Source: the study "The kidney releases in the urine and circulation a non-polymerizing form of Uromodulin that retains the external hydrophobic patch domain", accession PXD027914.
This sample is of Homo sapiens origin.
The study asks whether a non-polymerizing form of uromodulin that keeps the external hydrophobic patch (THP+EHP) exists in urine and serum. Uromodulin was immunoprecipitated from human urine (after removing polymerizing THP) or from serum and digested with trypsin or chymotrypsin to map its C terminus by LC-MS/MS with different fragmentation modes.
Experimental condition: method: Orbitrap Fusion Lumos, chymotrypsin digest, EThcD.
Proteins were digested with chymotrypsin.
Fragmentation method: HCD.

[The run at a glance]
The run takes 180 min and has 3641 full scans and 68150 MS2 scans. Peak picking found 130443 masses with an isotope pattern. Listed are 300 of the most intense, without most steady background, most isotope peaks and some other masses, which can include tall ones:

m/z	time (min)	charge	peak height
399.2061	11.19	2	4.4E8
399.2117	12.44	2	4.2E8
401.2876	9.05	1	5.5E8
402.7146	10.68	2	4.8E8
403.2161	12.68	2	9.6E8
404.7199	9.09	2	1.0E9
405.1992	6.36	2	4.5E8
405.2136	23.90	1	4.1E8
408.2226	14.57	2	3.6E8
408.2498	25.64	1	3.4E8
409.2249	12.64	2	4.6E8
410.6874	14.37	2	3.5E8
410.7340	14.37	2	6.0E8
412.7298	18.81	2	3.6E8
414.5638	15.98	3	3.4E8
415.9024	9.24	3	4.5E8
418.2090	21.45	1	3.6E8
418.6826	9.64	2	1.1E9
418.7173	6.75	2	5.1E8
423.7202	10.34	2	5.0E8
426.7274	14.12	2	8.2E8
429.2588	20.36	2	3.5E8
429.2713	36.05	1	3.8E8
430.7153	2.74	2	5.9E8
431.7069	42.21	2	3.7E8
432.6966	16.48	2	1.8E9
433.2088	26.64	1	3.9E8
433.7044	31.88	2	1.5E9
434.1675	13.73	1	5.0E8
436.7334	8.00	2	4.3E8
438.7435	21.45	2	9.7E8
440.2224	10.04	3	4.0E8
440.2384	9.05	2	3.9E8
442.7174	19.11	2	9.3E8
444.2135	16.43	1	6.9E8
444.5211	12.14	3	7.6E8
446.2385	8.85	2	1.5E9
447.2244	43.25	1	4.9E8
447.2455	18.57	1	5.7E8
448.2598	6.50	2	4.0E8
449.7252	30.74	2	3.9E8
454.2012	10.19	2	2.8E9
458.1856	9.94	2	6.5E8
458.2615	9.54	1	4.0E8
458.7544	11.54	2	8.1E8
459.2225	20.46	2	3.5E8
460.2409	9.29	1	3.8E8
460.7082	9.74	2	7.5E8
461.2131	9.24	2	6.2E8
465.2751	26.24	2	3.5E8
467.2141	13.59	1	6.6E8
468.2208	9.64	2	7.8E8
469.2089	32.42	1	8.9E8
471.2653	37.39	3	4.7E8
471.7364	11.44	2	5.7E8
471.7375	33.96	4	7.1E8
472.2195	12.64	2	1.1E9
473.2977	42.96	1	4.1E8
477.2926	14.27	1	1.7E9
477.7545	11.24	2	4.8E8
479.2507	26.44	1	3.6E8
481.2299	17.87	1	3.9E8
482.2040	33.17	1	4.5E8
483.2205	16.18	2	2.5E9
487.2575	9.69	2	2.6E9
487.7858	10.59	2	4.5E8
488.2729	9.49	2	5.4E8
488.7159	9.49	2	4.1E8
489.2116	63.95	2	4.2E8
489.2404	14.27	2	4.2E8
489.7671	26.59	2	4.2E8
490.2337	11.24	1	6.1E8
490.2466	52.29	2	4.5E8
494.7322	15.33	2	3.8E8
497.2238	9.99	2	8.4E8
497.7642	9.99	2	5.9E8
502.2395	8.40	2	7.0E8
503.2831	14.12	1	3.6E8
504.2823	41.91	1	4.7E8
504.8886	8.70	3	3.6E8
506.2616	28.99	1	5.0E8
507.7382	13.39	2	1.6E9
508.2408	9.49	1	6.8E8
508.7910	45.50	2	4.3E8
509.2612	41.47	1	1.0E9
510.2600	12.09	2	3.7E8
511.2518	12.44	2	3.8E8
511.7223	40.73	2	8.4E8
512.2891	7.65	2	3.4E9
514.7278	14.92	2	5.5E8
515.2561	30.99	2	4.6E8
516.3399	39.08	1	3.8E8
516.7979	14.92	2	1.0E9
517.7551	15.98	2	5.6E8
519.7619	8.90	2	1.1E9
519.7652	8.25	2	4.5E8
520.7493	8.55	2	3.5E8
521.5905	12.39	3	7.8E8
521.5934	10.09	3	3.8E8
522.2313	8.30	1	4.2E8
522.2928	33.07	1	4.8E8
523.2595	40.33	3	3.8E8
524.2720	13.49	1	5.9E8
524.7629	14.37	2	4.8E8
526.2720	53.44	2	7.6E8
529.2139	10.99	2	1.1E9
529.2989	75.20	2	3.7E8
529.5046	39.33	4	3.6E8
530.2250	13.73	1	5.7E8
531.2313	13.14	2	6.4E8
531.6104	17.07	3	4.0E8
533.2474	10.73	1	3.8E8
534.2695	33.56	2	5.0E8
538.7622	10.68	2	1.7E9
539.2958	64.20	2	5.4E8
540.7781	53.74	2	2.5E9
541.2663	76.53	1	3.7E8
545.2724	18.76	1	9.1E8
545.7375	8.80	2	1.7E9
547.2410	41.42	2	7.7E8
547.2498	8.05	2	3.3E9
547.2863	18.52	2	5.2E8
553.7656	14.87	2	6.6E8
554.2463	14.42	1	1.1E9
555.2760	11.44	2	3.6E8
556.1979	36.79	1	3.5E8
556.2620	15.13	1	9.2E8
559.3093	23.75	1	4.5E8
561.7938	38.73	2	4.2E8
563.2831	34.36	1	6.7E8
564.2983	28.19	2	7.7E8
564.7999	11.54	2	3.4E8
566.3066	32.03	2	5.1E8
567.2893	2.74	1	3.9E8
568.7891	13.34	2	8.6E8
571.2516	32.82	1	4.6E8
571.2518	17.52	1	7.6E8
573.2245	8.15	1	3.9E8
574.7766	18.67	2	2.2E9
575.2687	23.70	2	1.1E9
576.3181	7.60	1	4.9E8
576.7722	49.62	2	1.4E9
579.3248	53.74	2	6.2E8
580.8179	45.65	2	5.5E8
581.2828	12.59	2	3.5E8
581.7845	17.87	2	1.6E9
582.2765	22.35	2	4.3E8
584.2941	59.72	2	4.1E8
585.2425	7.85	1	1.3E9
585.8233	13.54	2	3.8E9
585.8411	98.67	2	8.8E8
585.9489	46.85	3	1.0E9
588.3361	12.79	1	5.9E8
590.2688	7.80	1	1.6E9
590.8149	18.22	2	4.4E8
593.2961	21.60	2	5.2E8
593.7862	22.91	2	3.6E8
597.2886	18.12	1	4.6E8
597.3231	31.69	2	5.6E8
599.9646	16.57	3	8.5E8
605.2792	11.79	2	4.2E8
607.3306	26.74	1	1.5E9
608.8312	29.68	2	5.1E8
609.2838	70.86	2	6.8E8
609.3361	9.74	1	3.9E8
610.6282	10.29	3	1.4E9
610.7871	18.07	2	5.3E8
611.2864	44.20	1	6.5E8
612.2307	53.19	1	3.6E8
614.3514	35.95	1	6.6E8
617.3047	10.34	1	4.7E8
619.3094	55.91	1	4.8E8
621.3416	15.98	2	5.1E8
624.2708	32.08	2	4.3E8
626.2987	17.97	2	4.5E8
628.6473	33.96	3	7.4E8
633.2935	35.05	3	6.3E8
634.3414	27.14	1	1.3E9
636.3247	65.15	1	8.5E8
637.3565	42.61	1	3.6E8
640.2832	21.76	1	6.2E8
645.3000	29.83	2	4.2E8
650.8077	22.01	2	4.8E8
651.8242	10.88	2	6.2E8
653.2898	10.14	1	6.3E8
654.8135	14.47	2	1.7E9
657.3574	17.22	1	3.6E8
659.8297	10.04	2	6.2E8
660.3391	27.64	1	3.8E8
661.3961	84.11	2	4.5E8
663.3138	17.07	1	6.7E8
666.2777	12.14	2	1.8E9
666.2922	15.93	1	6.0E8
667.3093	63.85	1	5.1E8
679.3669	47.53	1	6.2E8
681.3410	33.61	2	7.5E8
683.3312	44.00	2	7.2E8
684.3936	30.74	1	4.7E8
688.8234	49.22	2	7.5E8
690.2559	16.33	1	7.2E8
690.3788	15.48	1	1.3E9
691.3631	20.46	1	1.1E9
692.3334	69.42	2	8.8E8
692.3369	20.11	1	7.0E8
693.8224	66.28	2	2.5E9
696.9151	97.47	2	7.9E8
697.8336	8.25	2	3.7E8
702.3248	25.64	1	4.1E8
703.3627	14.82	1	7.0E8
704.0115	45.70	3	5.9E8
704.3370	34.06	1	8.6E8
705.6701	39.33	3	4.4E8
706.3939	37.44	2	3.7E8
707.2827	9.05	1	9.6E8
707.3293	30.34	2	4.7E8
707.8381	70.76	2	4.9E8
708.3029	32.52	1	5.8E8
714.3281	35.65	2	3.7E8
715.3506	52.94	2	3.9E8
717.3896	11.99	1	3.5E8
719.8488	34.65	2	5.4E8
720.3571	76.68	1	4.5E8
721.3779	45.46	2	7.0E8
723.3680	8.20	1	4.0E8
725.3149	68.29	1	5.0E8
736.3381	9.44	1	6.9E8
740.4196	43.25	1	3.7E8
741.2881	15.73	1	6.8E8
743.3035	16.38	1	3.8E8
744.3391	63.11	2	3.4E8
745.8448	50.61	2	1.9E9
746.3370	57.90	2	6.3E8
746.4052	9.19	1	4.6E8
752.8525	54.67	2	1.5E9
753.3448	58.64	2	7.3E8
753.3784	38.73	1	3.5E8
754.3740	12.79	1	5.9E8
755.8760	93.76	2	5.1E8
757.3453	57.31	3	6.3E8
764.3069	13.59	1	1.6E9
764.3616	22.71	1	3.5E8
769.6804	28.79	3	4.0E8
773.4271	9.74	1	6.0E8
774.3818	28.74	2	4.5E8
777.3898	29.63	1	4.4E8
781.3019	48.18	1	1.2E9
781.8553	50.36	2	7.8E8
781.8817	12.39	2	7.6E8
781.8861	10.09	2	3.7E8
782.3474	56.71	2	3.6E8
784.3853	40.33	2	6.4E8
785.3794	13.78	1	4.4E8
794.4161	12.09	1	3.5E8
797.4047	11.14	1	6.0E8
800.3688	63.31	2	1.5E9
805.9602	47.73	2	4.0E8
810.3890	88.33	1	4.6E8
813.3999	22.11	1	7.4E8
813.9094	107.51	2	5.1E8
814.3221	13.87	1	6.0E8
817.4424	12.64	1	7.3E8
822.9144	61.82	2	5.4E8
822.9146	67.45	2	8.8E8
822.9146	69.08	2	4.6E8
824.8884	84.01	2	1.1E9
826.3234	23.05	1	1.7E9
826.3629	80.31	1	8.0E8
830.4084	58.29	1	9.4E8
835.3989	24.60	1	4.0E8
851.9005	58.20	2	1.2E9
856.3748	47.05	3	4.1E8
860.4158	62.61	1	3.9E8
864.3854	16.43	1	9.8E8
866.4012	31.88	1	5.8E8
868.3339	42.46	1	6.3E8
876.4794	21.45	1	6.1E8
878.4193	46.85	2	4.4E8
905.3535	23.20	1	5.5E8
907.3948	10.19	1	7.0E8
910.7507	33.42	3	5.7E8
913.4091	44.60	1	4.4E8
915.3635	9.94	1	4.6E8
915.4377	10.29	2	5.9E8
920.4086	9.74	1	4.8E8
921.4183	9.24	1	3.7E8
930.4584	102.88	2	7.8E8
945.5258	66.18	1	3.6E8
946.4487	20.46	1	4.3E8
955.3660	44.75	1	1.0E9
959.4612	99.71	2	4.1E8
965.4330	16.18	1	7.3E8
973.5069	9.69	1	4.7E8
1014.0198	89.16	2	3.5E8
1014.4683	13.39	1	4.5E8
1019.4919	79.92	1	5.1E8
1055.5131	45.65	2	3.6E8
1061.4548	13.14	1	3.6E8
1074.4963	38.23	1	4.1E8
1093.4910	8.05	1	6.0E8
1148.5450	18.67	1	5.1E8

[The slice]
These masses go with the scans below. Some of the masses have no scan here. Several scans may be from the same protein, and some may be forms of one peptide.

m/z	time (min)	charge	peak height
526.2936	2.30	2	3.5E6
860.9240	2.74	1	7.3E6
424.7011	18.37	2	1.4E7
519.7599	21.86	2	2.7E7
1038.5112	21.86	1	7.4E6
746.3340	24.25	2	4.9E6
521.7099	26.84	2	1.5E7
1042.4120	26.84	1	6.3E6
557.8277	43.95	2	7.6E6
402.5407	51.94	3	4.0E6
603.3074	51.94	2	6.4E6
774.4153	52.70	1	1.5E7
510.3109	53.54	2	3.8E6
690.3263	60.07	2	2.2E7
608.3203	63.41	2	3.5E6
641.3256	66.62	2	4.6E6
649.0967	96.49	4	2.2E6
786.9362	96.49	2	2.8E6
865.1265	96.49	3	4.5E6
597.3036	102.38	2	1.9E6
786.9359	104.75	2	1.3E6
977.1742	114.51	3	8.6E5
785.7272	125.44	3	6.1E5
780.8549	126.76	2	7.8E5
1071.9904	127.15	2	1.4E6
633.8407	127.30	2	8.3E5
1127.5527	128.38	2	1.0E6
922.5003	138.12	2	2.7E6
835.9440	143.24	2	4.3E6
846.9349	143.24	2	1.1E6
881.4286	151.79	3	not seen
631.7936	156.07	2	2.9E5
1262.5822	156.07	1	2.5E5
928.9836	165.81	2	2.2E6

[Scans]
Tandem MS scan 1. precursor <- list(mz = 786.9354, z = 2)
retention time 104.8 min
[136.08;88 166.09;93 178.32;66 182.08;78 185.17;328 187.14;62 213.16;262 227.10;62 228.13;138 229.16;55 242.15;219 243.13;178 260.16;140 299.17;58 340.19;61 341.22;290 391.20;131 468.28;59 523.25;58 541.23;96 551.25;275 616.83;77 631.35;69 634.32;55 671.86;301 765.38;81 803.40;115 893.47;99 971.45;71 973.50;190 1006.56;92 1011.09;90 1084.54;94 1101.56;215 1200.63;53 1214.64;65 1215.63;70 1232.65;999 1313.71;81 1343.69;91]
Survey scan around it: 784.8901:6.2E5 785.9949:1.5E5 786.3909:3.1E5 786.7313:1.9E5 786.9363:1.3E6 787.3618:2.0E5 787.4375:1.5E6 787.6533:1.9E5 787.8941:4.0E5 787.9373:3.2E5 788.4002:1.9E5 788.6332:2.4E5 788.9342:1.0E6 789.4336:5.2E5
Match: IVQPELKYGDGIQL, high
Source protein: Desmoplakin (DSP, P15924)
Matched peaks: 136.08 (imm Y), 185.17 (a2), 213.16 (b2), 227.10 (internal PE), 228.13 (internal VQ), 242.15 (y2-H2O), 243.13 (y2-NH3), 260.16 (y2), 299.17 (internal GIQ), 340.19 (internal PEL), 341.22 (b3), 468.28 (internal PELK), 616.83 (y11++), 631.35 (internal PELKY), 671.86 (y12-H2O++), 765.38 (y7), 893.47 (y8), 1006.56 (y9), 1200.63 (b11), 1214.64 (y11-H2O), 1215.63 (y11-NH3), 1232.65 (y11), 1313.71 (b12), 1343.69 (y12-NH3)

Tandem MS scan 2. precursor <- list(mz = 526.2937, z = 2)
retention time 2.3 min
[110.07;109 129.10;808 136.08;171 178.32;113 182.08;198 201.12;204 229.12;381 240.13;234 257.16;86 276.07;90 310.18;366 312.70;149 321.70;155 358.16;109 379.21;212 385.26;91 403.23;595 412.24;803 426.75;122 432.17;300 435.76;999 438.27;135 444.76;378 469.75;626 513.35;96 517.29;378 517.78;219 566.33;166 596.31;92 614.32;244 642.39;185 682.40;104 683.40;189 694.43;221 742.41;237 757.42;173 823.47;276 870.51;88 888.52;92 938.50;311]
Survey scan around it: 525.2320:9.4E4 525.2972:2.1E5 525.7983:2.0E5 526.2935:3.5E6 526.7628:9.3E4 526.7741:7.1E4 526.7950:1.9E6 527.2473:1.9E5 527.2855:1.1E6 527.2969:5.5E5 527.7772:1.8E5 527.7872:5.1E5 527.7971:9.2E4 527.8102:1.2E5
Match: LDEKQKKY, high
Source protein: Probable serine carboxypeptidase CPVL (CPVL, Q9H3G5)
Matched peaks: 136.08 (imm Y), 182.08 (y1), 201.12 (a2), 229.12 (b2), 257.16 (internal KQ), 310.18 (y2), 358.16 (b3), 385.26 (internal KQK), 403.23 (y6-H2O++), 412.24 (y6++), 426.75 (b7-H2O++), 435.76 (b7++), 438.27 (y3), 469.75 (y7++), 513.35 (internal KQKK), 517.29 (prec-H2O++), 517.78 (prec-NH3++), 566.33 (y4), 596.31 (b5-H2O), 614.32 (b5), 694.43 (y5), 742.41 (b6), 823.47 (y6), 870.51 (b7), 938.50 (y7)

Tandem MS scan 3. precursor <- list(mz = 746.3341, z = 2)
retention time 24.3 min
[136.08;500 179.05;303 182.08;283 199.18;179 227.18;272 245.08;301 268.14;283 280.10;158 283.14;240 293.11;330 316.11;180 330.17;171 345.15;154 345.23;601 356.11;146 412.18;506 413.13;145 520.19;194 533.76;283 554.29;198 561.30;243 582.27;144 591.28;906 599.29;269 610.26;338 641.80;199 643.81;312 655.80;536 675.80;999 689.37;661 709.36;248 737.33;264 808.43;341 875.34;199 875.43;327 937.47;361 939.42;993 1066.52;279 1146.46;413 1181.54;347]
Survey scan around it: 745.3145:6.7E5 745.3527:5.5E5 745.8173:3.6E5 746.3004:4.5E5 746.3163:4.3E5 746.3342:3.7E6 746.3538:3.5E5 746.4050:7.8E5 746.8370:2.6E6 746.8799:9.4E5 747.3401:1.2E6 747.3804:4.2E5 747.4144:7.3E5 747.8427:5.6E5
Match: [Gln->pyro-Glu]-QRPSKEVEEDEY, high
Source protein: Endoplasmin (HSP90B1, P14625)
Matched peaks: 136.08 (imm Y), 182.08 (y1), 268.14 (b2), 293.11 (y2-H2O), 533.76 (b9++), 582.27 (b10-H2O++), 591.28 (b10++), 655.80 (b11++), 709.36 (b6), 737.33 (prec-H2O++), 808.43 (b7), 937.47 (b8), 1066.52 (b9), 1181.54 (b10)

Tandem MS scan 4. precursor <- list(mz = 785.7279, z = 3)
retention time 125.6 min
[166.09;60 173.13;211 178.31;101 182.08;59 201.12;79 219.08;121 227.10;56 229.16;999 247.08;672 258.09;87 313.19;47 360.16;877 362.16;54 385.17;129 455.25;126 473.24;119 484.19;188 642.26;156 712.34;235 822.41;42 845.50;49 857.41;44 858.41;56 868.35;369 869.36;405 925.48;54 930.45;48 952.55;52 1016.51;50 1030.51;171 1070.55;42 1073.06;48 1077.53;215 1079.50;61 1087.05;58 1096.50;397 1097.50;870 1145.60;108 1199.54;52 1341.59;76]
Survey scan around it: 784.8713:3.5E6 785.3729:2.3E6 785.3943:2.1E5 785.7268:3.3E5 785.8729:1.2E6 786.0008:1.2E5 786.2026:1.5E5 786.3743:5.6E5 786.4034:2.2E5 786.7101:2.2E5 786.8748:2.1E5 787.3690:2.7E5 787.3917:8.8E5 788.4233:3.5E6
Match: TVDSAIARDLIDFDDRQQIY isolated at M+1, fairly high
Source protein: Desmoplakin (DSP, P15924)
Matched peaks: 173.13 (a2), 182.08 (y1), 201.12 (b2), 385.17 (b4-H2O), 822.41 (y6), 1030.51 (b18++), 1077.53 (y18++), 1087.05 (b19++), 1199.54 (y9)

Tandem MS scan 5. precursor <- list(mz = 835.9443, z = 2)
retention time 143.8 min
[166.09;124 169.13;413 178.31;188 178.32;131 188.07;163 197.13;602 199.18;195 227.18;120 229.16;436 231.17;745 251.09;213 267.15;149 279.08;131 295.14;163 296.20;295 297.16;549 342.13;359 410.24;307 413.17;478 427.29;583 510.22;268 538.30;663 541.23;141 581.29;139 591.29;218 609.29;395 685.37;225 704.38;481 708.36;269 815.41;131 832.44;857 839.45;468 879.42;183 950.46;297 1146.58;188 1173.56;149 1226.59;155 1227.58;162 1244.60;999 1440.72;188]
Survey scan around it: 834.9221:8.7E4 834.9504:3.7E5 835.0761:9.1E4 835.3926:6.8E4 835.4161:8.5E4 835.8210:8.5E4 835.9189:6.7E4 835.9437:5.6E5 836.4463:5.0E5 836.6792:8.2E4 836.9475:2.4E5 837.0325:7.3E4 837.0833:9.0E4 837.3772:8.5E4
Match: FFPAQIQPEDAPVVL, high
Source protein: Probable serine carboxypeptidase CPVL (CPVL, Q9H3G5)
Matched peaks: 169.13 (internal PV-CO), 197.13 (internal PV), 231.17 (y2), 267.15 (a2), 295.14 (b2), 296.20 (internal PVV), 297.16 (internal PAQ), 342.13 (internal PED), 410.24 (internal PAQI), 413.17 (internal PEDA), 427.29 (y4), 510.22 (internal PEDAP), 538.30 (internal PAQIQ), 591.29 (b5), 609.29 (internal PEDAPV), 704.38 (b6), 815.41 (b7-NH3), 832.44 (b7), 839.45 (y8), 1173.56 (b10), 1226.59 (b11-H2O), 1227.58 (b11-NH3), 1244.60 (b11), 1440.72 (b13)

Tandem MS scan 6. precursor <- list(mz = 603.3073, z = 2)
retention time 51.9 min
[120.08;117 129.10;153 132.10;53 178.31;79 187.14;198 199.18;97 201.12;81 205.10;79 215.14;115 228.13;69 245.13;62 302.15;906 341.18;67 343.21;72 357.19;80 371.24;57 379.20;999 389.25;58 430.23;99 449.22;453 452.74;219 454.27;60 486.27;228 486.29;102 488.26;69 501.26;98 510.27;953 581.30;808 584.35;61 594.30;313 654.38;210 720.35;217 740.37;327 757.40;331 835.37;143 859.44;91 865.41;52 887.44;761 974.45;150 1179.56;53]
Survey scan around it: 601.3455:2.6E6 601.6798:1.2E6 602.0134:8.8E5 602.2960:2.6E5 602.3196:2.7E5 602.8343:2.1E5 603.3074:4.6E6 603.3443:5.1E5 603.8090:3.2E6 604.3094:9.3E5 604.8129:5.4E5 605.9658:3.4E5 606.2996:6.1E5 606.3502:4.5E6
Match: TLRDRDFPW, high
Source protein: Probable serine carboxypeptidase CPVL (CPVL, Q9H3G5)
Matched peaks: 120.08 (imm F), 187.14 (a2), 205.10 (y1), 215.14 (b2), 245.13 (internal FP), 302.15 (y2), 371.24 (b3), 379.20 (b6++), 449.22 (y3), 452.74 (b7++), 486.27 (b4), 501.26 (b8++), 594.30 (prec-H2O++), 720.35 (y5), 740.37 (b6-NH3), 757.40 (b6), 835.37 (y6), 887.44 (b7-NH3), 974.45 (y7-NH3)

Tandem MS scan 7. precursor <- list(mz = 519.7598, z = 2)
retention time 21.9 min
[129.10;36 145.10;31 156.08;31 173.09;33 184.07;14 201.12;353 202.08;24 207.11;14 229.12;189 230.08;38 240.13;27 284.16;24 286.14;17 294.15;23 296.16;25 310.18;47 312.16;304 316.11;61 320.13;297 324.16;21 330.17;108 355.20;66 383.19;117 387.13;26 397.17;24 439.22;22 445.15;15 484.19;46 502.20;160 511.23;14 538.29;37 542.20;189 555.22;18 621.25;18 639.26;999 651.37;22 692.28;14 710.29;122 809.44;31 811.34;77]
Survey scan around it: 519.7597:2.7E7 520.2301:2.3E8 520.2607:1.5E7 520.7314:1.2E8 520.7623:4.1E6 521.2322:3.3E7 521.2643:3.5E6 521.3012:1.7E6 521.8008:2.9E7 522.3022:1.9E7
Match: NDGTIVEKY, fairly high
Source protein: Probable serine carboxypeptidase CPVL (CPVL, Q9H3G5)
Matched peaks: 202.08 (a2), 230.08 (b2), 310.18 (y2), 439.22 (y3), 538.29 (y4), 651.37 (y5), 809.44 (y7)

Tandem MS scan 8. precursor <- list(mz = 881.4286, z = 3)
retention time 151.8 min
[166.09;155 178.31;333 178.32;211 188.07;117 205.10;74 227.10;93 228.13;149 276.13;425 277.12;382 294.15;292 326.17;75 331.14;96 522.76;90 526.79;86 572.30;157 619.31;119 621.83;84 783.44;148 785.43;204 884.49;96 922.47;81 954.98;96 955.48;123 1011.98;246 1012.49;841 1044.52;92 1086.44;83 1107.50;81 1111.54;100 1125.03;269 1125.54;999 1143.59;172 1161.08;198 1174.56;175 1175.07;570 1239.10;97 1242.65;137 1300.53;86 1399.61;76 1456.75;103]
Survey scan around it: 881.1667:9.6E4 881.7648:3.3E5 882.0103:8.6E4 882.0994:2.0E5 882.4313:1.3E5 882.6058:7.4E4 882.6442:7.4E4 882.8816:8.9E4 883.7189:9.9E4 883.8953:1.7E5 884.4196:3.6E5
Match: no confident match

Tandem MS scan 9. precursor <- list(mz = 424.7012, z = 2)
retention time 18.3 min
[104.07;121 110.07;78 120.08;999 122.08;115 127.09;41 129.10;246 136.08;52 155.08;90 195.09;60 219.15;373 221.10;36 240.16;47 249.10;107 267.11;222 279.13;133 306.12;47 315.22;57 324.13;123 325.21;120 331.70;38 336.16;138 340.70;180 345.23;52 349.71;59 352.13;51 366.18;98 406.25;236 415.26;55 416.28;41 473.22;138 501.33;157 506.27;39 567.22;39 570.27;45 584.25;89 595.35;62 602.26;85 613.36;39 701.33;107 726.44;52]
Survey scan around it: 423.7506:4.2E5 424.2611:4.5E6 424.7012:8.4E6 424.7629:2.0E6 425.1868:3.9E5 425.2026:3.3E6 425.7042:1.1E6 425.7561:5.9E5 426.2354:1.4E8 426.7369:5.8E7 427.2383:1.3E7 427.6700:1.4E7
Match: FVEHGPY, high
Source protein: Probable serine carboxypeptidase CPVL (CPVL, Q9H3G5)
Matched peaks: 110.07 (imm H), 120.08 (imm F), 127.09 (internal GP-CO), 136.08 (imm Y), 155.08 (internal GP), 195.09 (internal HG), 219.15 (a2), 249.10 (internal EH-H2O), 267.11 (internal EH), 279.13 (y2), 306.12 (internal EHG-H2O), 324.13 (internal EHG), 336.16 (y3), 366.18 (internal VEH), 473.22 (y4), 570.27 (b5), 584.25 (y5-H2O), 602.26 (y5), 701.33 (y6)

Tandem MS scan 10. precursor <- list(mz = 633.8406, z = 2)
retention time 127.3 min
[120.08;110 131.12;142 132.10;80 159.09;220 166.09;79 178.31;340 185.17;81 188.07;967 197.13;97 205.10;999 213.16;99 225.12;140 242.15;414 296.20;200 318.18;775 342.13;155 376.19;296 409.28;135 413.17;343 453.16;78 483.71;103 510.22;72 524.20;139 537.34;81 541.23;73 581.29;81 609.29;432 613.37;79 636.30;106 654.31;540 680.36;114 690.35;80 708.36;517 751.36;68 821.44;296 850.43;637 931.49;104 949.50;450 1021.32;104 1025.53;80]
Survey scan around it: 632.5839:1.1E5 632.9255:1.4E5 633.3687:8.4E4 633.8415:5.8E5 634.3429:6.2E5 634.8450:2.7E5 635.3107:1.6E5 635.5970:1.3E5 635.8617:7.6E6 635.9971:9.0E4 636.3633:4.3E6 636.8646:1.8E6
Match: IQPEDAPVVLW, high
Source protein: Probable serine carboxypeptidase CPVL (CPVL, Q9H3G5)
Matched peaks: 159.09 (imm W), 185.17 (internal VL-CO), 197.13 (internal PV), 205.10 (y1), 213.16 (internal VL), 225.12 (b2-NH3), 242.15 (b2), 296.20 (internal PVV), 318.18 (y2), 342.13 (internal PED), 409.28 (internal PVVL), 413.17 (internal PEDA), 510.22 (internal PEDAP), 609.29 (internal PEDAPV), 613.37 (y5), 636.30 (b6-H2O), 654.31 (b6), 751.36 (b7), 850.43 (b8), 931.49 (b9-H2O), 949.50 (b9), 1025.53 (y9)

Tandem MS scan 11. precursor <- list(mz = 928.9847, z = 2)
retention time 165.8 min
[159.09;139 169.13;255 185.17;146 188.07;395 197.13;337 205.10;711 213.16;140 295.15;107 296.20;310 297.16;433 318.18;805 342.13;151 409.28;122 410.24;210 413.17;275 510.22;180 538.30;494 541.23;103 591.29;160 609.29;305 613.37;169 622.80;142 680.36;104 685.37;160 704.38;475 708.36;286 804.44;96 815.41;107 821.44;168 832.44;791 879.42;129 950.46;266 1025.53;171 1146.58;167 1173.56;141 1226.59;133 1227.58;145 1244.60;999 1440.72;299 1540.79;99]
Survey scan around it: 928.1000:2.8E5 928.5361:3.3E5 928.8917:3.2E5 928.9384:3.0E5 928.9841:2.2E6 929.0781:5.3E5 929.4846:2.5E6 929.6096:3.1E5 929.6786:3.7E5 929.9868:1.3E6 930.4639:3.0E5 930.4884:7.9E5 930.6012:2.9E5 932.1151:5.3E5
Against scan 5, this peptide measures about 186.08 Da heavier. Recurring here: scan 5's b2, b5, b6, b7, b10, b11 and b13. Moved by the same mass: that scan's y4 to 613.37 (y5 here), y8 to 1025.53 (y9 here).
Match: FFPAQIQPEDAPVVLW, high
Source protein: Probable serine carboxypeptidase CPVL (CPVL, Q9H3G5)
Matched peaks: 159.09 (imm W), 169.13 (internal PV-CO), 185.17 (internal VL-CO), 197.13 (internal PV), 205.10 (y1), 213.16 (internal VL), 295.15 (b2), 296.20 (internal PVV), 297.16 (internal PAQ), 318.18 (y2), 342.13 (internal PED), 409.28 (internal PVVL), 410.24 (internal PAQI), 413.17 (internal PEDA), 510.22 (internal PEDAP), 538.30 (internal PAQIQ), 591.29 (b5), 609.29 (internal PEDAPV), 613.37 (y5), 704.38 (b6), 804.44 (a7), 815.41 (b7-NH3), 832.44 (b7), 1025.53 (y9), 1173.56 (b10), 1226.59 (b11-H2O), 1227.58 (b11-NH3), 1244.60 (b11), 1440.72 (b13)

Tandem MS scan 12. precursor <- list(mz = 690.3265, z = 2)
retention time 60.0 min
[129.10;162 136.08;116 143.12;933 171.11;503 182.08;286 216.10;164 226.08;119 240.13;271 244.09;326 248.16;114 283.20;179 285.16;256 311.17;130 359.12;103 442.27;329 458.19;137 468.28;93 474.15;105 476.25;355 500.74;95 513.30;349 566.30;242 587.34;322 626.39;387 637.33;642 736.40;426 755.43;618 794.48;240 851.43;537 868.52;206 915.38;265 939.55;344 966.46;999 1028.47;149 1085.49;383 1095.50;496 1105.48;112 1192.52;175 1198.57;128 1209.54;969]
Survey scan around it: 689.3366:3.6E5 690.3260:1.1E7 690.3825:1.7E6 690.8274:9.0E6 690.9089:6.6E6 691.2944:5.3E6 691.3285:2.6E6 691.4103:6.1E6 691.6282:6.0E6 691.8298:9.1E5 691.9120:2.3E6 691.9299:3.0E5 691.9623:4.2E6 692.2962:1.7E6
Match: AVNEDDVARDLY, high
Source protein: Probable serine carboxypeptidase CPVL (CPVL, Q9H3G5)
Matched peaks: 136.08 (imm Y), 143.12 (a2), 171.11 (b2), 182.08 (y1), 216.10 (internal NE-CO), 226.08 (internal NE-H2O), 244.09 (internal NE), 285.16 (b3), 359.12 (internal NED), 474.15 (internal NEDD), 566.30 (y4), 637.33 (y5), 736.40 (y6), 851.43 (y7), 966.46 (y8), 1085.49 (b10), 1095.50 (y9), 1192.52 (y10-NH3), 1198.57 (b11), 1209.54 (y10)

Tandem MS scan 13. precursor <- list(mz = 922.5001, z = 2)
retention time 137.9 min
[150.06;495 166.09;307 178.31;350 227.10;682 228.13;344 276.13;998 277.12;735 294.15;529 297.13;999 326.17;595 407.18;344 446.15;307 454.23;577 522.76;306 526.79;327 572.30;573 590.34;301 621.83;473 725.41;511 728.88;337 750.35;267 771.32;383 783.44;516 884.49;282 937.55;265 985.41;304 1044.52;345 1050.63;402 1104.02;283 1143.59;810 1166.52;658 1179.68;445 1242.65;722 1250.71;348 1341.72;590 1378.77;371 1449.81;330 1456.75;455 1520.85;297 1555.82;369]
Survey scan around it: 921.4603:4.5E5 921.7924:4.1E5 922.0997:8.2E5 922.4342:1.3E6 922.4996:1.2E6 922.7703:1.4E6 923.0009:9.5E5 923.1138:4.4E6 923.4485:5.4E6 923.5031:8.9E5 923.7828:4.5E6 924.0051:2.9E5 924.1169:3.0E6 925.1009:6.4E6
Match: VRPGTALELLEAQAATGF, fairly high
Source protein: Desmoplakin (DSP, P15924)
Matched peaks: 166.09 (y1), 590.34 (b11++), 725.41 (b14++), 937.55 (b9), 1050.63 (b10), 1179.68 (b11), 1250.71 (b12), 1378.77 (b13), 1449.81 (b14), 1520.85 (b15)

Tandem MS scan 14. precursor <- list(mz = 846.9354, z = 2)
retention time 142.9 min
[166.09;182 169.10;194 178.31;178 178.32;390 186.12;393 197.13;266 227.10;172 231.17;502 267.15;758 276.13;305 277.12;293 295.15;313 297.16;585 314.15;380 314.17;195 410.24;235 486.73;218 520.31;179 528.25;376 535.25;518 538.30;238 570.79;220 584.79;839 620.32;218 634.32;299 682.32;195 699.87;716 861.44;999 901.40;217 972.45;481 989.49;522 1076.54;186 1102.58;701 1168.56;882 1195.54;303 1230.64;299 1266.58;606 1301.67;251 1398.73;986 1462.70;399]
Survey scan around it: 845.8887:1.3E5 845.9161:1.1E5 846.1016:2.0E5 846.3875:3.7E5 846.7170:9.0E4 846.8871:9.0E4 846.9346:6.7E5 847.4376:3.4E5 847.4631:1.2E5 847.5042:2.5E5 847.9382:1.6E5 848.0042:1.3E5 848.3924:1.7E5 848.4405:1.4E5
Compared with scan 5, the neutral mass is about 21.98 Da heavier. Shared peaks include that scan's b2 and y2. Moved by the same mass: that scan's b10 to 1195.54, b11 to 1266.58, b13 to 1462.70, y8 to 861.44.
Match: FFPAQIQPEDAPVVL + a sodium ion in place of a proton (+21.982 Da) (site open), fairly high
Source protein: Probable serine carboxypeptidase CPVL (CPVL, Q9H3G5)
Matched peaks: 169.10 (internal PA), 197.13 (internal PV), 231.17 (y2), 267.15 (a2), 295.15 (b2), 297.16 (internal PAQ), 410.24 (internal PAQI), 538.30 (internal PAQIQ), 861.44 (y8), 989.49 (y9), 1102.58 (y10), 1195.54 (b10), 1230.64 (y11), 1266.58 (b11), 1301.67 (y12), 1398.73 (y13), 1462.70 (b13)

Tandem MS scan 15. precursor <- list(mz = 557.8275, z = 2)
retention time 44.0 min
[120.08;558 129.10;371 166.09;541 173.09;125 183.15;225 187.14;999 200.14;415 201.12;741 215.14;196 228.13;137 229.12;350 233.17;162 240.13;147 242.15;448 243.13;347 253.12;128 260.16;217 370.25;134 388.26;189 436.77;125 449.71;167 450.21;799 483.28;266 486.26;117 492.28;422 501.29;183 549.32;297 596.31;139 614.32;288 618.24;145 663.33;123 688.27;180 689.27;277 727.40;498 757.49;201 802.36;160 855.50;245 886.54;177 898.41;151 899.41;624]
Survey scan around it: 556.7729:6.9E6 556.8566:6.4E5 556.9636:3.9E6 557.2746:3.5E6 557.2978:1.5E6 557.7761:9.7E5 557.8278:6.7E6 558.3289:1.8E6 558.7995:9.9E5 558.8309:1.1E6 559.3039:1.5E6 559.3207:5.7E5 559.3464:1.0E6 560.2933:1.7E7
Match: DLEKQIKQL, high
Source protein: Desmoplakin (DSP, P15924)
Matched peaks: 201.12 (a2), 229.12 (b2), 242.15 (y2-H2O), 243.13 (y2-NH3), 260.16 (y2), 370.25 (y3-H2O), 388.26 (y3), 483.28 (b8-H2O++), 486.26 (b4), 492.28 (b8++), 549.32 (prec-NH3++), 596.31 (b5-H2O), 614.32 (b5), 727.40 (b6), 757.49 (y6), 855.50 (b7), 886.54 (y7)

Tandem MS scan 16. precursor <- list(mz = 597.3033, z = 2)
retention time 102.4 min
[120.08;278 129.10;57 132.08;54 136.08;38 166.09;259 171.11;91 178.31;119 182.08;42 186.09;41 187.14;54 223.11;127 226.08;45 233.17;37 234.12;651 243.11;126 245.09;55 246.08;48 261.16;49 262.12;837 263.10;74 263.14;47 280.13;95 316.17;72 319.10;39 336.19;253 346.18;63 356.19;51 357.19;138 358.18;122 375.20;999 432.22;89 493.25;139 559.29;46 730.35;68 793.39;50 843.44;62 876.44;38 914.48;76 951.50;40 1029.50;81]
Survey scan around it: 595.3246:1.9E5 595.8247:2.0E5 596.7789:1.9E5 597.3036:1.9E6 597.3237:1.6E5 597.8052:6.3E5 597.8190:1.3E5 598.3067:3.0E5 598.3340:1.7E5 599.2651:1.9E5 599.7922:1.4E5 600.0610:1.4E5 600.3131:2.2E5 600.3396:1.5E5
Match: NQLKDMLANF, high
Source protein: Desmoplakin (DSP, P15924)
Matched peaks: 120.08 (imm F), 166.09 (y1), 226.08 (b2-NH3), 243.11 (b2), 262.12 (y2-H2O), 263.10 (y2-NH3), 280.13 (y2), 356.19 (b3), 730.35 (b6), 843.44 (b7), 914.48 (b8), 951.50 (y8)

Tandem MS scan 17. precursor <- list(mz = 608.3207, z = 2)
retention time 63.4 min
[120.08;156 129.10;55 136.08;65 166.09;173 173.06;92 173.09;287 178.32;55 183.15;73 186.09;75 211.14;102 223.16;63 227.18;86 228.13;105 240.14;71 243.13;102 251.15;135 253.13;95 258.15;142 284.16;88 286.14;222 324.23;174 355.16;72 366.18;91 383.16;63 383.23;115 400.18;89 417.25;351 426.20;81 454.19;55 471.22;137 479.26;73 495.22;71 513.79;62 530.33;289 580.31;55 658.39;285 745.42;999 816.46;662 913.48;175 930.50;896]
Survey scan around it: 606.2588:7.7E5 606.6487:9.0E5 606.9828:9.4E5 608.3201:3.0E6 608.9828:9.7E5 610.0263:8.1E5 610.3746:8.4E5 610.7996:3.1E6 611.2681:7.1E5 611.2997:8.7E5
Match: DGLNASQIREL, high
Source protein: Endoplasmin (HSP90B1, P14625)
Matched peaks: 173.06 (b2), 186.09 (internal NA), 228.13 (internal LN), 243.13 (y2-H2O), 258.15 (a3), 286.14 (b3), 383.16 (b4-NH3), 400.18 (b4), 417.25 (y3), 454.19 (b5-NH3), 471.22 (b5), 513.79 (y9-NH3++), 530.33 (y4), 658.39 (y5), 745.42 (y6), 816.46 (y7), 913.48 (y8-NH3), 930.50 (y8)

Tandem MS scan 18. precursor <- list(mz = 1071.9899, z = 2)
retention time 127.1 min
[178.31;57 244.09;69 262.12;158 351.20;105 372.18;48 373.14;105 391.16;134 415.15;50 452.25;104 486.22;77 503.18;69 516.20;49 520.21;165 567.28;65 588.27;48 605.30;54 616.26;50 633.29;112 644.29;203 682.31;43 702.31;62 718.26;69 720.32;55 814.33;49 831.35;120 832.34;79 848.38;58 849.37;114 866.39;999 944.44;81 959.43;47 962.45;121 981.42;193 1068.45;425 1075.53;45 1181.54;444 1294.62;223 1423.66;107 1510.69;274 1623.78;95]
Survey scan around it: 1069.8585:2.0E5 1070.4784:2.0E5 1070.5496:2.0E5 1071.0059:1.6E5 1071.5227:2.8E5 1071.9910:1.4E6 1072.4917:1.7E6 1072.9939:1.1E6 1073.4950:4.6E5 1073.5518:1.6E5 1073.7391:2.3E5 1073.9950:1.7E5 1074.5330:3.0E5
Match: FNEELSEILSDPSDDTKGF, high
Source protein: Desmoplakin (DSP, P15924)
Matched peaks: 244.09 (internal NE), 262.12 (b2), 351.20 (y3), 372.18 (internal EEL), 373.14 (internal NEE), 391.16 (b3), 415.15 (internal DPSD), 452.25 (y4), 486.22 (internal NEEL), 503.18 (b4-NH3), 516.20 (internal PSDDT), 520.21 (b4), 567.28 (y5), 605.30 (a5), 616.26 (b5-NH3), 633.29 (b5), 644.29 (internal PSDDTK), 682.31 (y6), 702.31 (b6-H2O), 720.32 (b6), 831.35 (b7-H2O), 832.34 (b7-NH3), 848.38 (y8-H2O), 849.37 (b7), 866.39 (y8), 944.44 (b8-H2O), 962.45 (b8), 981.42 (y9), 1068.45 (y10), 1075.53 (b9), 1181.54 (y11), 1294.62 (y12), 1423.66 (y13), 1510.69 (y14), 1623.78 (y15)

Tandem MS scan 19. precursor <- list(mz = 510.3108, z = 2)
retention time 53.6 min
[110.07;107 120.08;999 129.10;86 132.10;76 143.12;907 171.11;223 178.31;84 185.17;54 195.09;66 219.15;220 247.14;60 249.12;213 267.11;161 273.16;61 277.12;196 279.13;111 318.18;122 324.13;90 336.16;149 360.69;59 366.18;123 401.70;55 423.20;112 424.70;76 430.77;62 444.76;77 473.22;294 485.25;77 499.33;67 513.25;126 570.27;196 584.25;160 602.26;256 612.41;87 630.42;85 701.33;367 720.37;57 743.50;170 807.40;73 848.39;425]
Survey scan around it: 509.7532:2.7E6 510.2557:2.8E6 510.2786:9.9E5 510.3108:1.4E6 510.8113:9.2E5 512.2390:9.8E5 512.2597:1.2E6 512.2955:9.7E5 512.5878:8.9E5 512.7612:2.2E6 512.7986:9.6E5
Match: no peptide assigned

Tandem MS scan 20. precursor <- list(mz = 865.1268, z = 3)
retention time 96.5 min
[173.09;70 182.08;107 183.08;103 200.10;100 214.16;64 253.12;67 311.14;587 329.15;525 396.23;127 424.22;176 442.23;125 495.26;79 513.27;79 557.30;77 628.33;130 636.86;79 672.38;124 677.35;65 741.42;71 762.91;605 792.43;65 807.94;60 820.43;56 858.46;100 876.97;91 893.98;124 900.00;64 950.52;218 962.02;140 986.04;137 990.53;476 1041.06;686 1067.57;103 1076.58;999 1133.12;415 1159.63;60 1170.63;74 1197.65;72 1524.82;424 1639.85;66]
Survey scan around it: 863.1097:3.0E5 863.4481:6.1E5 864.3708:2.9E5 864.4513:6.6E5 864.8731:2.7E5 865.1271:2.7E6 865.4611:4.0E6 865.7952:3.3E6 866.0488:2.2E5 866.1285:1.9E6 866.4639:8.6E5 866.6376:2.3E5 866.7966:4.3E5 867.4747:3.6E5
Match: EAQIATGGIIDPKESHRLPVDIAY, high
Source protein: Desmoplakin (DSP, P15924)
Matched peaks: 173.09 (a2), 182.08 (y1), 183.08 (b2-H2O), 200.10 (internal AQ), 253.12 (y2), 311.14 (b3-H2O), 329.15 (b3), 424.22 (b4-H2O), 442.23 (b4), 495.26 (b5-H2O), 513.27 (b5), 677.35 (y6), 762.91 (y13++), 820.43 (y14++), 876.97 (y15++), 962.02 (y17++), 990.53 (y18++), 1041.06 (y19++), 1067.57 (y20-H2O++), 1076.58 (y20++), 1133.12 (y21++), 1170.63 (y10), 1197.65 (b23-H2O++), 1524.82 (y13), 1639.85 (y14)

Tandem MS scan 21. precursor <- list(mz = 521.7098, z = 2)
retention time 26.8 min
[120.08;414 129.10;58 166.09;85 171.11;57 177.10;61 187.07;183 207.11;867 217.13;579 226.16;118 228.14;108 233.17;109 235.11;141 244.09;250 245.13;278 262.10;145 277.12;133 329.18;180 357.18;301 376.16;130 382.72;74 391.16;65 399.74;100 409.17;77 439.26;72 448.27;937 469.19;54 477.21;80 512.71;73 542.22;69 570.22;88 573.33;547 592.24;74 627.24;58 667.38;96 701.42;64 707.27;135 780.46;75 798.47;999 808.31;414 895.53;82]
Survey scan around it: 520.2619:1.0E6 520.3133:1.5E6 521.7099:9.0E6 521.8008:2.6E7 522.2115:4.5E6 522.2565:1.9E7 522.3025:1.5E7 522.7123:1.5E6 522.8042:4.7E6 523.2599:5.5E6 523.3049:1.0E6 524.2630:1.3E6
Match: SFTDDTHGY, high
Source protein: Probable serine carboxypeptidase CPVL (CPVL, Q9H3G5)
Matched peaks: 120.08 (imm F), 207.11 (a2), 235.11 (b2), 376.16 (y3), 469.19 (y8-H2O++), 477.21 (y4), 512.71 (prec-H2O++), 592.24 (y5), 707.27 (y6), 808.31 (y7)

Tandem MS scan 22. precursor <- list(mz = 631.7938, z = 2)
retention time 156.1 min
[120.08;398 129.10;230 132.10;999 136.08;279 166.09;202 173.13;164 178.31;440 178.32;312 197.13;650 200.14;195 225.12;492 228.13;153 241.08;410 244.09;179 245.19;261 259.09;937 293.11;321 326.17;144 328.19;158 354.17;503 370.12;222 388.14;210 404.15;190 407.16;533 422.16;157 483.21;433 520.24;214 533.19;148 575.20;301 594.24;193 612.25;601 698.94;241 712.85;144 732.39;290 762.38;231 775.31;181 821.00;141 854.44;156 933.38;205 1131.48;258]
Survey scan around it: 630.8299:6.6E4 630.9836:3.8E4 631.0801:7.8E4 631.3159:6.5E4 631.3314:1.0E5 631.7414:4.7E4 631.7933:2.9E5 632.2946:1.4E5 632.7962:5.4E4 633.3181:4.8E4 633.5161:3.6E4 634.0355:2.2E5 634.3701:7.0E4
Match: [Gln->pyro-Glu]-QLEEEYENLL, high
Source protein: Desmoplakin (DSP, P15924)
Matched peaks: 132.10 (y1), 136.08 (imm Y), 197.13 (a2), 200.14 (internal NL-CO), 225.12 (b2), 228.13 (internal NL), 241.08 (internal EE-H2O), 244.09 (internal EN), 245.19 (y2), 259.09 (internal EE), 293.11 (internal EY), 326.17 (a3), 354.17 (b3), 370.12 (internal EEE-H2O), 388.14 (internal EEE), 404.15 (internal EEY-H2O), 407.16 (internal YEN), 422.16 (internal EEY), 483.21 (b4), 520.24 (internal YENL), 594.24 (b5-H2O), 612.25 (b5), 775.31 (b6), 1131.48 (b9)

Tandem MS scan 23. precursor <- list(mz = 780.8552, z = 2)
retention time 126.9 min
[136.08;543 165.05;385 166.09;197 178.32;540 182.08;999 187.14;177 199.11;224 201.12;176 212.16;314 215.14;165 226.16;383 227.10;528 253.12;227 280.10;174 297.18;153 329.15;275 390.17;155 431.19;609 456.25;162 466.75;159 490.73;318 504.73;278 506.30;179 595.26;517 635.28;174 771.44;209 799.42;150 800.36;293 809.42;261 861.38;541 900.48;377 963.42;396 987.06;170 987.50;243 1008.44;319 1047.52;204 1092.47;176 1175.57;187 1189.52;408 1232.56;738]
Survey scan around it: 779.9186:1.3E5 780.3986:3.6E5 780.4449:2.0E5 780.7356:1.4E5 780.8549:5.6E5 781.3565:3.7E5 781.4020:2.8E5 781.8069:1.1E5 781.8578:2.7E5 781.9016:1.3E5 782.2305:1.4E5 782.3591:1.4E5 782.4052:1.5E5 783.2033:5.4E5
Match: [Gln->pyro-Glu]-QIFPEYKNNDFY, high
Source protein: Probable serine carboxypeptidase CPVL (CPVL, Q9H3G5)
Matched peaks: 136.08 (imm Y), 182.08 (y1), 329.15 (y2), 390.17 (internal PEY), 595.26 (y9++), 800.36 (y6), 963.42 (y7), 1092.47 (y8), 1189.52 (y9), 1232.56 (b10)

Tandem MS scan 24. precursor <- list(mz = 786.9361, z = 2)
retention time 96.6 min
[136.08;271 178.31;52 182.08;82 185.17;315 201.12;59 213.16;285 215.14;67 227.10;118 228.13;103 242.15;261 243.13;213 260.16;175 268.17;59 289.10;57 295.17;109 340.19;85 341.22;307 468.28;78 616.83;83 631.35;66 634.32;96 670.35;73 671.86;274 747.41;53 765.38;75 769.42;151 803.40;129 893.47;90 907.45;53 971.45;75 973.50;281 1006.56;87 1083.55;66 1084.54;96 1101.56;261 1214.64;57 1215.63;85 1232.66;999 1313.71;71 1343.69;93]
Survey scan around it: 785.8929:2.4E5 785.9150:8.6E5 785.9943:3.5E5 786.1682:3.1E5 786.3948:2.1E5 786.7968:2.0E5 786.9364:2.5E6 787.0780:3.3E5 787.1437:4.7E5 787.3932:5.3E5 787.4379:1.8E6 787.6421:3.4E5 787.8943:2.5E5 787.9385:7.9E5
Same precursor as scan 1, but 8 min earlier. Shared peaks include that scan's b3, b12, y2, y7, y8, y9, y11 and y11++.
Match: IVQPELKYGDGIQL, fairly high
Source protein: Desmoplakin (DSP, P15924)
Matched peaks: 136.08 (imm Y), 185.17 (a2), 213.16 (b2), 227.10 (internal PE), 228.13 (internal VQ), 242.15 (y2-H2O), 243.13 (y2-NH3), 260.16 (y2), 340.19 (internal PEL), 341.22 (b3), 468.28 (internal PELK), 616.83 (y11++), 631.35 (internal PELKY), 671.86 (y12-H2O++), 765.38 (y7), 893.47 (y8), 1006.56 (y9), 1214.64 (y11-H2O), 1215.63 (y11-NH3), 1232.66 (y11), 1313.71 (b12), 1343.69 (y12-NH3)

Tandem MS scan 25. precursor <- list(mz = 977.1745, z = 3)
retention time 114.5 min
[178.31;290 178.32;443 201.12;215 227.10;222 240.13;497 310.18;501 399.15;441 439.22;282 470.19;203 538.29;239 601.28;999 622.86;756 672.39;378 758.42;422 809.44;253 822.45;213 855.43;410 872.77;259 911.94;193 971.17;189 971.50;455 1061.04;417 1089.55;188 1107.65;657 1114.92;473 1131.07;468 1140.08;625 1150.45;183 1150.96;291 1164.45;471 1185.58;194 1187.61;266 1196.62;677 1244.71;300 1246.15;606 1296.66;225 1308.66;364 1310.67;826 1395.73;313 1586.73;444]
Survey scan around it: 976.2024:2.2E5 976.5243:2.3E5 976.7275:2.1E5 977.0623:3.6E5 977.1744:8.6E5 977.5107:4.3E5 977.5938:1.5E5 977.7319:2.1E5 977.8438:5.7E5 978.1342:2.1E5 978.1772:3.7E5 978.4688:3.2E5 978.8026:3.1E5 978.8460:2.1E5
Compared with scan 7, the neutral mass is about 1891.00 Da heavier. Recurring here: scan 7's y2, y3, y4 and y7.
Match: LSLPEVRQAIHVGN[Deamidated]QTFNDGTIVEKY, high
Source protein: Probable serine carboxypeptidase CPVL (CPVL, Q9H3G5)
Matched peaks: 201.12 (b2), 227.10 (internal PE), 310.18 (y2), 439.22 (y3), 538.29 (y4), 622.86 (b11++), 672.39 (b12++), 758.42 (b14++), 809.44 (y7), 822.45 (b15++), 872.77 (y23+++), 911.94 (y16++), 971.17 (prec-H2O+++), 971.50 (prec-NH3+++), 1061.04 (b19++), 1089.55 (b20++), 1107.65 (b10), 1131.07 (b21-H2O++), 1140.08 (b21++), 1185.58 (y10), 1187.61 (b22-H2O++), 1196.62 (b22++), 1244.71 (b11), 1246.15 (b23++), 1308.66 (y23++), 1310.67 (b24++), 1586.73 (y14)

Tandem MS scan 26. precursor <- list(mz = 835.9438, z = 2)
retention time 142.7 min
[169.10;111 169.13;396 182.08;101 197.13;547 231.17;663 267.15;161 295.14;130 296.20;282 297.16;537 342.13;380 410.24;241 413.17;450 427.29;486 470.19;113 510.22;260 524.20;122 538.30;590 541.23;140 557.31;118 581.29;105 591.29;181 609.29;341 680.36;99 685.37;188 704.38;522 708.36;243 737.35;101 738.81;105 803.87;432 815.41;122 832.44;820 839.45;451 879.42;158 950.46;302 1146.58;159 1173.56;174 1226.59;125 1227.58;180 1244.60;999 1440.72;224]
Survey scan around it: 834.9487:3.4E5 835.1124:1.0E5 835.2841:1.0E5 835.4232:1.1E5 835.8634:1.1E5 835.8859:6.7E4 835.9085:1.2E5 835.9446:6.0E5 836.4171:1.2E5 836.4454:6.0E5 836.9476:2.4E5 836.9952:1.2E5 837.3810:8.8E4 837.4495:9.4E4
The same precursor as scan 5. Recurring here: that scan's b6, b7, b10, b11, b13, y2, y4 and y8.
Match: FFPAQIQPEDAPVVL, high
Source protein: Probable serine carboxypeptidase CPVL (CPVL, Q9H3G5)
Matched peaks: 169.10 (internal PA), 169.13 (internal PV-CO), 197.13 (internal PV), 231.17 (y2), 267.15 (a2), 295.14 (b2), 296.20 (internal PVV), 297.16 (internal PAQ), 342.13 (internal PED), 410.24 (internal PAQI), 413.17 (internal PEDA), 427.29 (y4), 470.19 (internal QPED), 510.22 (internal PEDAP), 538.30 (internal PAQIQ), 591.29 (b5), 609.29 (internal PEDAPV), 704.38 (b6), 815.41 (b7-NH3), 832.44 (b7), 839.45 (y8), 1173.56 (b10), 1226.59 (b11-H2O), 1227.58 (b11-NH3), 1244.60 (b11), 1440.72 (b13)

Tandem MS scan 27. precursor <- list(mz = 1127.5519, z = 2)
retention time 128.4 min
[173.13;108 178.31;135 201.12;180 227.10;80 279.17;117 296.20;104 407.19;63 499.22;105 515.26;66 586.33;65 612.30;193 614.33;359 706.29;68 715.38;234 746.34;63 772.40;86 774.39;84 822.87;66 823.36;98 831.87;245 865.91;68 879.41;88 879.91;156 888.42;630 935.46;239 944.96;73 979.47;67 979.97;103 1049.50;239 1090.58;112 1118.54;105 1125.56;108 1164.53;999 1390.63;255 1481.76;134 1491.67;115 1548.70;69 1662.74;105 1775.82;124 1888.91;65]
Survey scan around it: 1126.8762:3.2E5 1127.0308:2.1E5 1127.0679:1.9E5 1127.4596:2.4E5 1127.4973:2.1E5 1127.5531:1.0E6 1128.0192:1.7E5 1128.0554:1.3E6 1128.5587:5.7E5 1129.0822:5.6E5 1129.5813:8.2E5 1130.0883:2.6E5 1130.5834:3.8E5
Match: SAERAVTGYNDPETGNIISLF, high
Source protein: Desmoplakin (DSP, P15924)
Matched peaks: 173.13 (internal VT-CO), 201.12 (internal VT), 227.10 (internal PE), 279.17 (y2), 499.22 (internal PETGN), 515.26 (b5), 586.33 (a6), 612.30 (internal PETGNI), 614.33 (b6), 715.38 (b7), 746.34 (b14++), 772.40 (b8), 822.87 (b16-H2O++), 823.36 (b16-NH3++), 831.87 (b16++), 879.41 (b17-H2O++), 879.91 (b17-NH3++), 888.42 (b17++), 935.46 (b9), 944.96 (b18++), 979.47 (b19-H2O++), 979.97 (b19-NH3++), 1049.50 (b10), 1090.58 (y10), 1164.53 (b11), 1390.63 (b13), 1491.67 (b14), 1548.70 (b15), 1662.74 (b16), 1775.82 (b17), 1888.91 (b18)

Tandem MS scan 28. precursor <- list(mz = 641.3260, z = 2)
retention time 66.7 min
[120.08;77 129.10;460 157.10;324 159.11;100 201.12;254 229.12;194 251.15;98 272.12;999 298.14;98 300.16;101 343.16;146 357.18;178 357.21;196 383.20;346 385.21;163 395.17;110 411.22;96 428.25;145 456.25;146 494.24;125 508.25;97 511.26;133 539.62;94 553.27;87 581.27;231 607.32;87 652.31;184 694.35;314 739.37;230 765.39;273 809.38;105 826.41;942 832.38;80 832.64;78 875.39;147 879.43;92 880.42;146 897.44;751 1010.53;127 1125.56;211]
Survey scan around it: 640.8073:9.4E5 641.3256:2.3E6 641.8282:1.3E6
Match: GVDLASVEQHIN, high
Source protein: Desmoplakin (DSP, P15924)
Matched peaks: 129.10 (a2), 157.10 (b2), 229.12 (y2-NH3), 251.15 (internal HI), 272.12 (b3), 300.16 (internal DLA), 357.18 (internal VEQ), 357.21 (a4), 383.20 (y3), 385.21 (b4), 395.17 (internal EQH), 428.25 (a5), 456.25 (b5), 494.24 (y4-NH3), 508.25 (internal EQHI), 511.26 (y4), 739.37 (y6), 809.38 (y7-NH3), 826.41 (y7), 879.43 (y8-H2O), 880.42 (y8-NH3), 897.44 (y8), 1010.53 (y9), 1125.56 (y10)

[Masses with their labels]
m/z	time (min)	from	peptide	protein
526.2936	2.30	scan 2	LDEKQKKY	CPVL
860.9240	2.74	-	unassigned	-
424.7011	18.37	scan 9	FVEHGPY	CPVL
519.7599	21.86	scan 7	NDGTIVEKY	CPVL
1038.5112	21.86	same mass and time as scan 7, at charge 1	NDGTIVEKY	CPVL
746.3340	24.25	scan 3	[Gln->pyro-Glu]-QRPSKEVEEDEY	HSP90B1
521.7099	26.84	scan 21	SFTDDTHGY	CPVL
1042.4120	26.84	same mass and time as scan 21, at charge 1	SFTDDTHGY	CPVL
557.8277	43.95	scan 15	DLEKQIKQL	DSP
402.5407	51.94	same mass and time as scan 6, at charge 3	TLRDRDFPW	CPVL
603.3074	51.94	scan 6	TLRDRDFPW	CPVL
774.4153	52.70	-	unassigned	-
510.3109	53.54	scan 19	unassigned	-
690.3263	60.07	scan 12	AVNEDDVARDLY	CPVL
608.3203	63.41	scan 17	DGLNASQIREL	HSP90B1
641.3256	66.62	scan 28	GVDLASVEQHIN	DSP
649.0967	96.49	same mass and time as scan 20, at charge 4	EAQIATGGIIDPKESHRLPVDIAY	DSP
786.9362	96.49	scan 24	IVQPELKYGDGIQL	DSP
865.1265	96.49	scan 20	EAQIATGGIIDPKESHRLPVDIAY	DSP
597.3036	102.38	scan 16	NQLKDMLANF	DSP
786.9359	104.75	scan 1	IVQPELKYGDGIQL	DSP
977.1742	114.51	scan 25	LSLPEVRQAIHVGN[Deamidated]QTFNDGTIVEKY	CPVL
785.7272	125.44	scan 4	TVDSAIARDLIDFDDRQQIY isolated at M+1	DSP
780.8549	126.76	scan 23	[Gln->pyro-Glu]-QIFPEYKNNDFY	CPVL
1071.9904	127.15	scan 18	FNEELSEILSDPSDDTKGF	DSP
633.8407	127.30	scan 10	IQPEDAPVVLW	CPVL
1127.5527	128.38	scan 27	SAERAVTGYNDPETGNIISLF	DSP
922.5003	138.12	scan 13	VRPGTALELLEAQAATGF	DSP
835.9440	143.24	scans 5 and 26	FFPAQIQPEDAPVVL	CPVL
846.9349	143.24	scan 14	FFPAQIQPEDAPVVL with a sodium ion in place of a proton (+21.982 Da) (unlocalised)	CPVL
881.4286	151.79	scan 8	unassigned	-
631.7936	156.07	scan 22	[Gln->pyro-Glu]-QLEEEYENLL	DSP
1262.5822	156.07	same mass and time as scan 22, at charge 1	[Gln->pyro-Glu]-QLEEEYENLL	DSP
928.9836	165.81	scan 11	FFPAQIQPEDAPVVLW	CPVL

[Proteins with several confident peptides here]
- Scans 1, 4, 13, 15, 16, 18, 20, 22, 24, 27 and 28: 10 peptides of Desmoplakin (DSP, P15924). These scans cover residues 88-101, 208-219, 250-259, 724-733, 880-888, 2068-2087, 2283-2300, 2331-2351, 2369-2392 and 2397-2415 of its 2871 residues.
- Scans 2, 5, 6, 7, 9, 10, 11, 12, 14, 21, 23, 25 and 26: 11 peptides of Probable serine carboxypeptidase CPVL (CPVL, Q9H3G5). These scans cover residues 92-107, 121-127, 134-142, 160-180, 188-199, 259-266 and 333-358 of its 476 residues.
- Scans 3 and 17: 2 peptides of Endoplasmin (HSP90B1, P14625). These scans cover residues 59-69 and 344-355 of its 803 residues.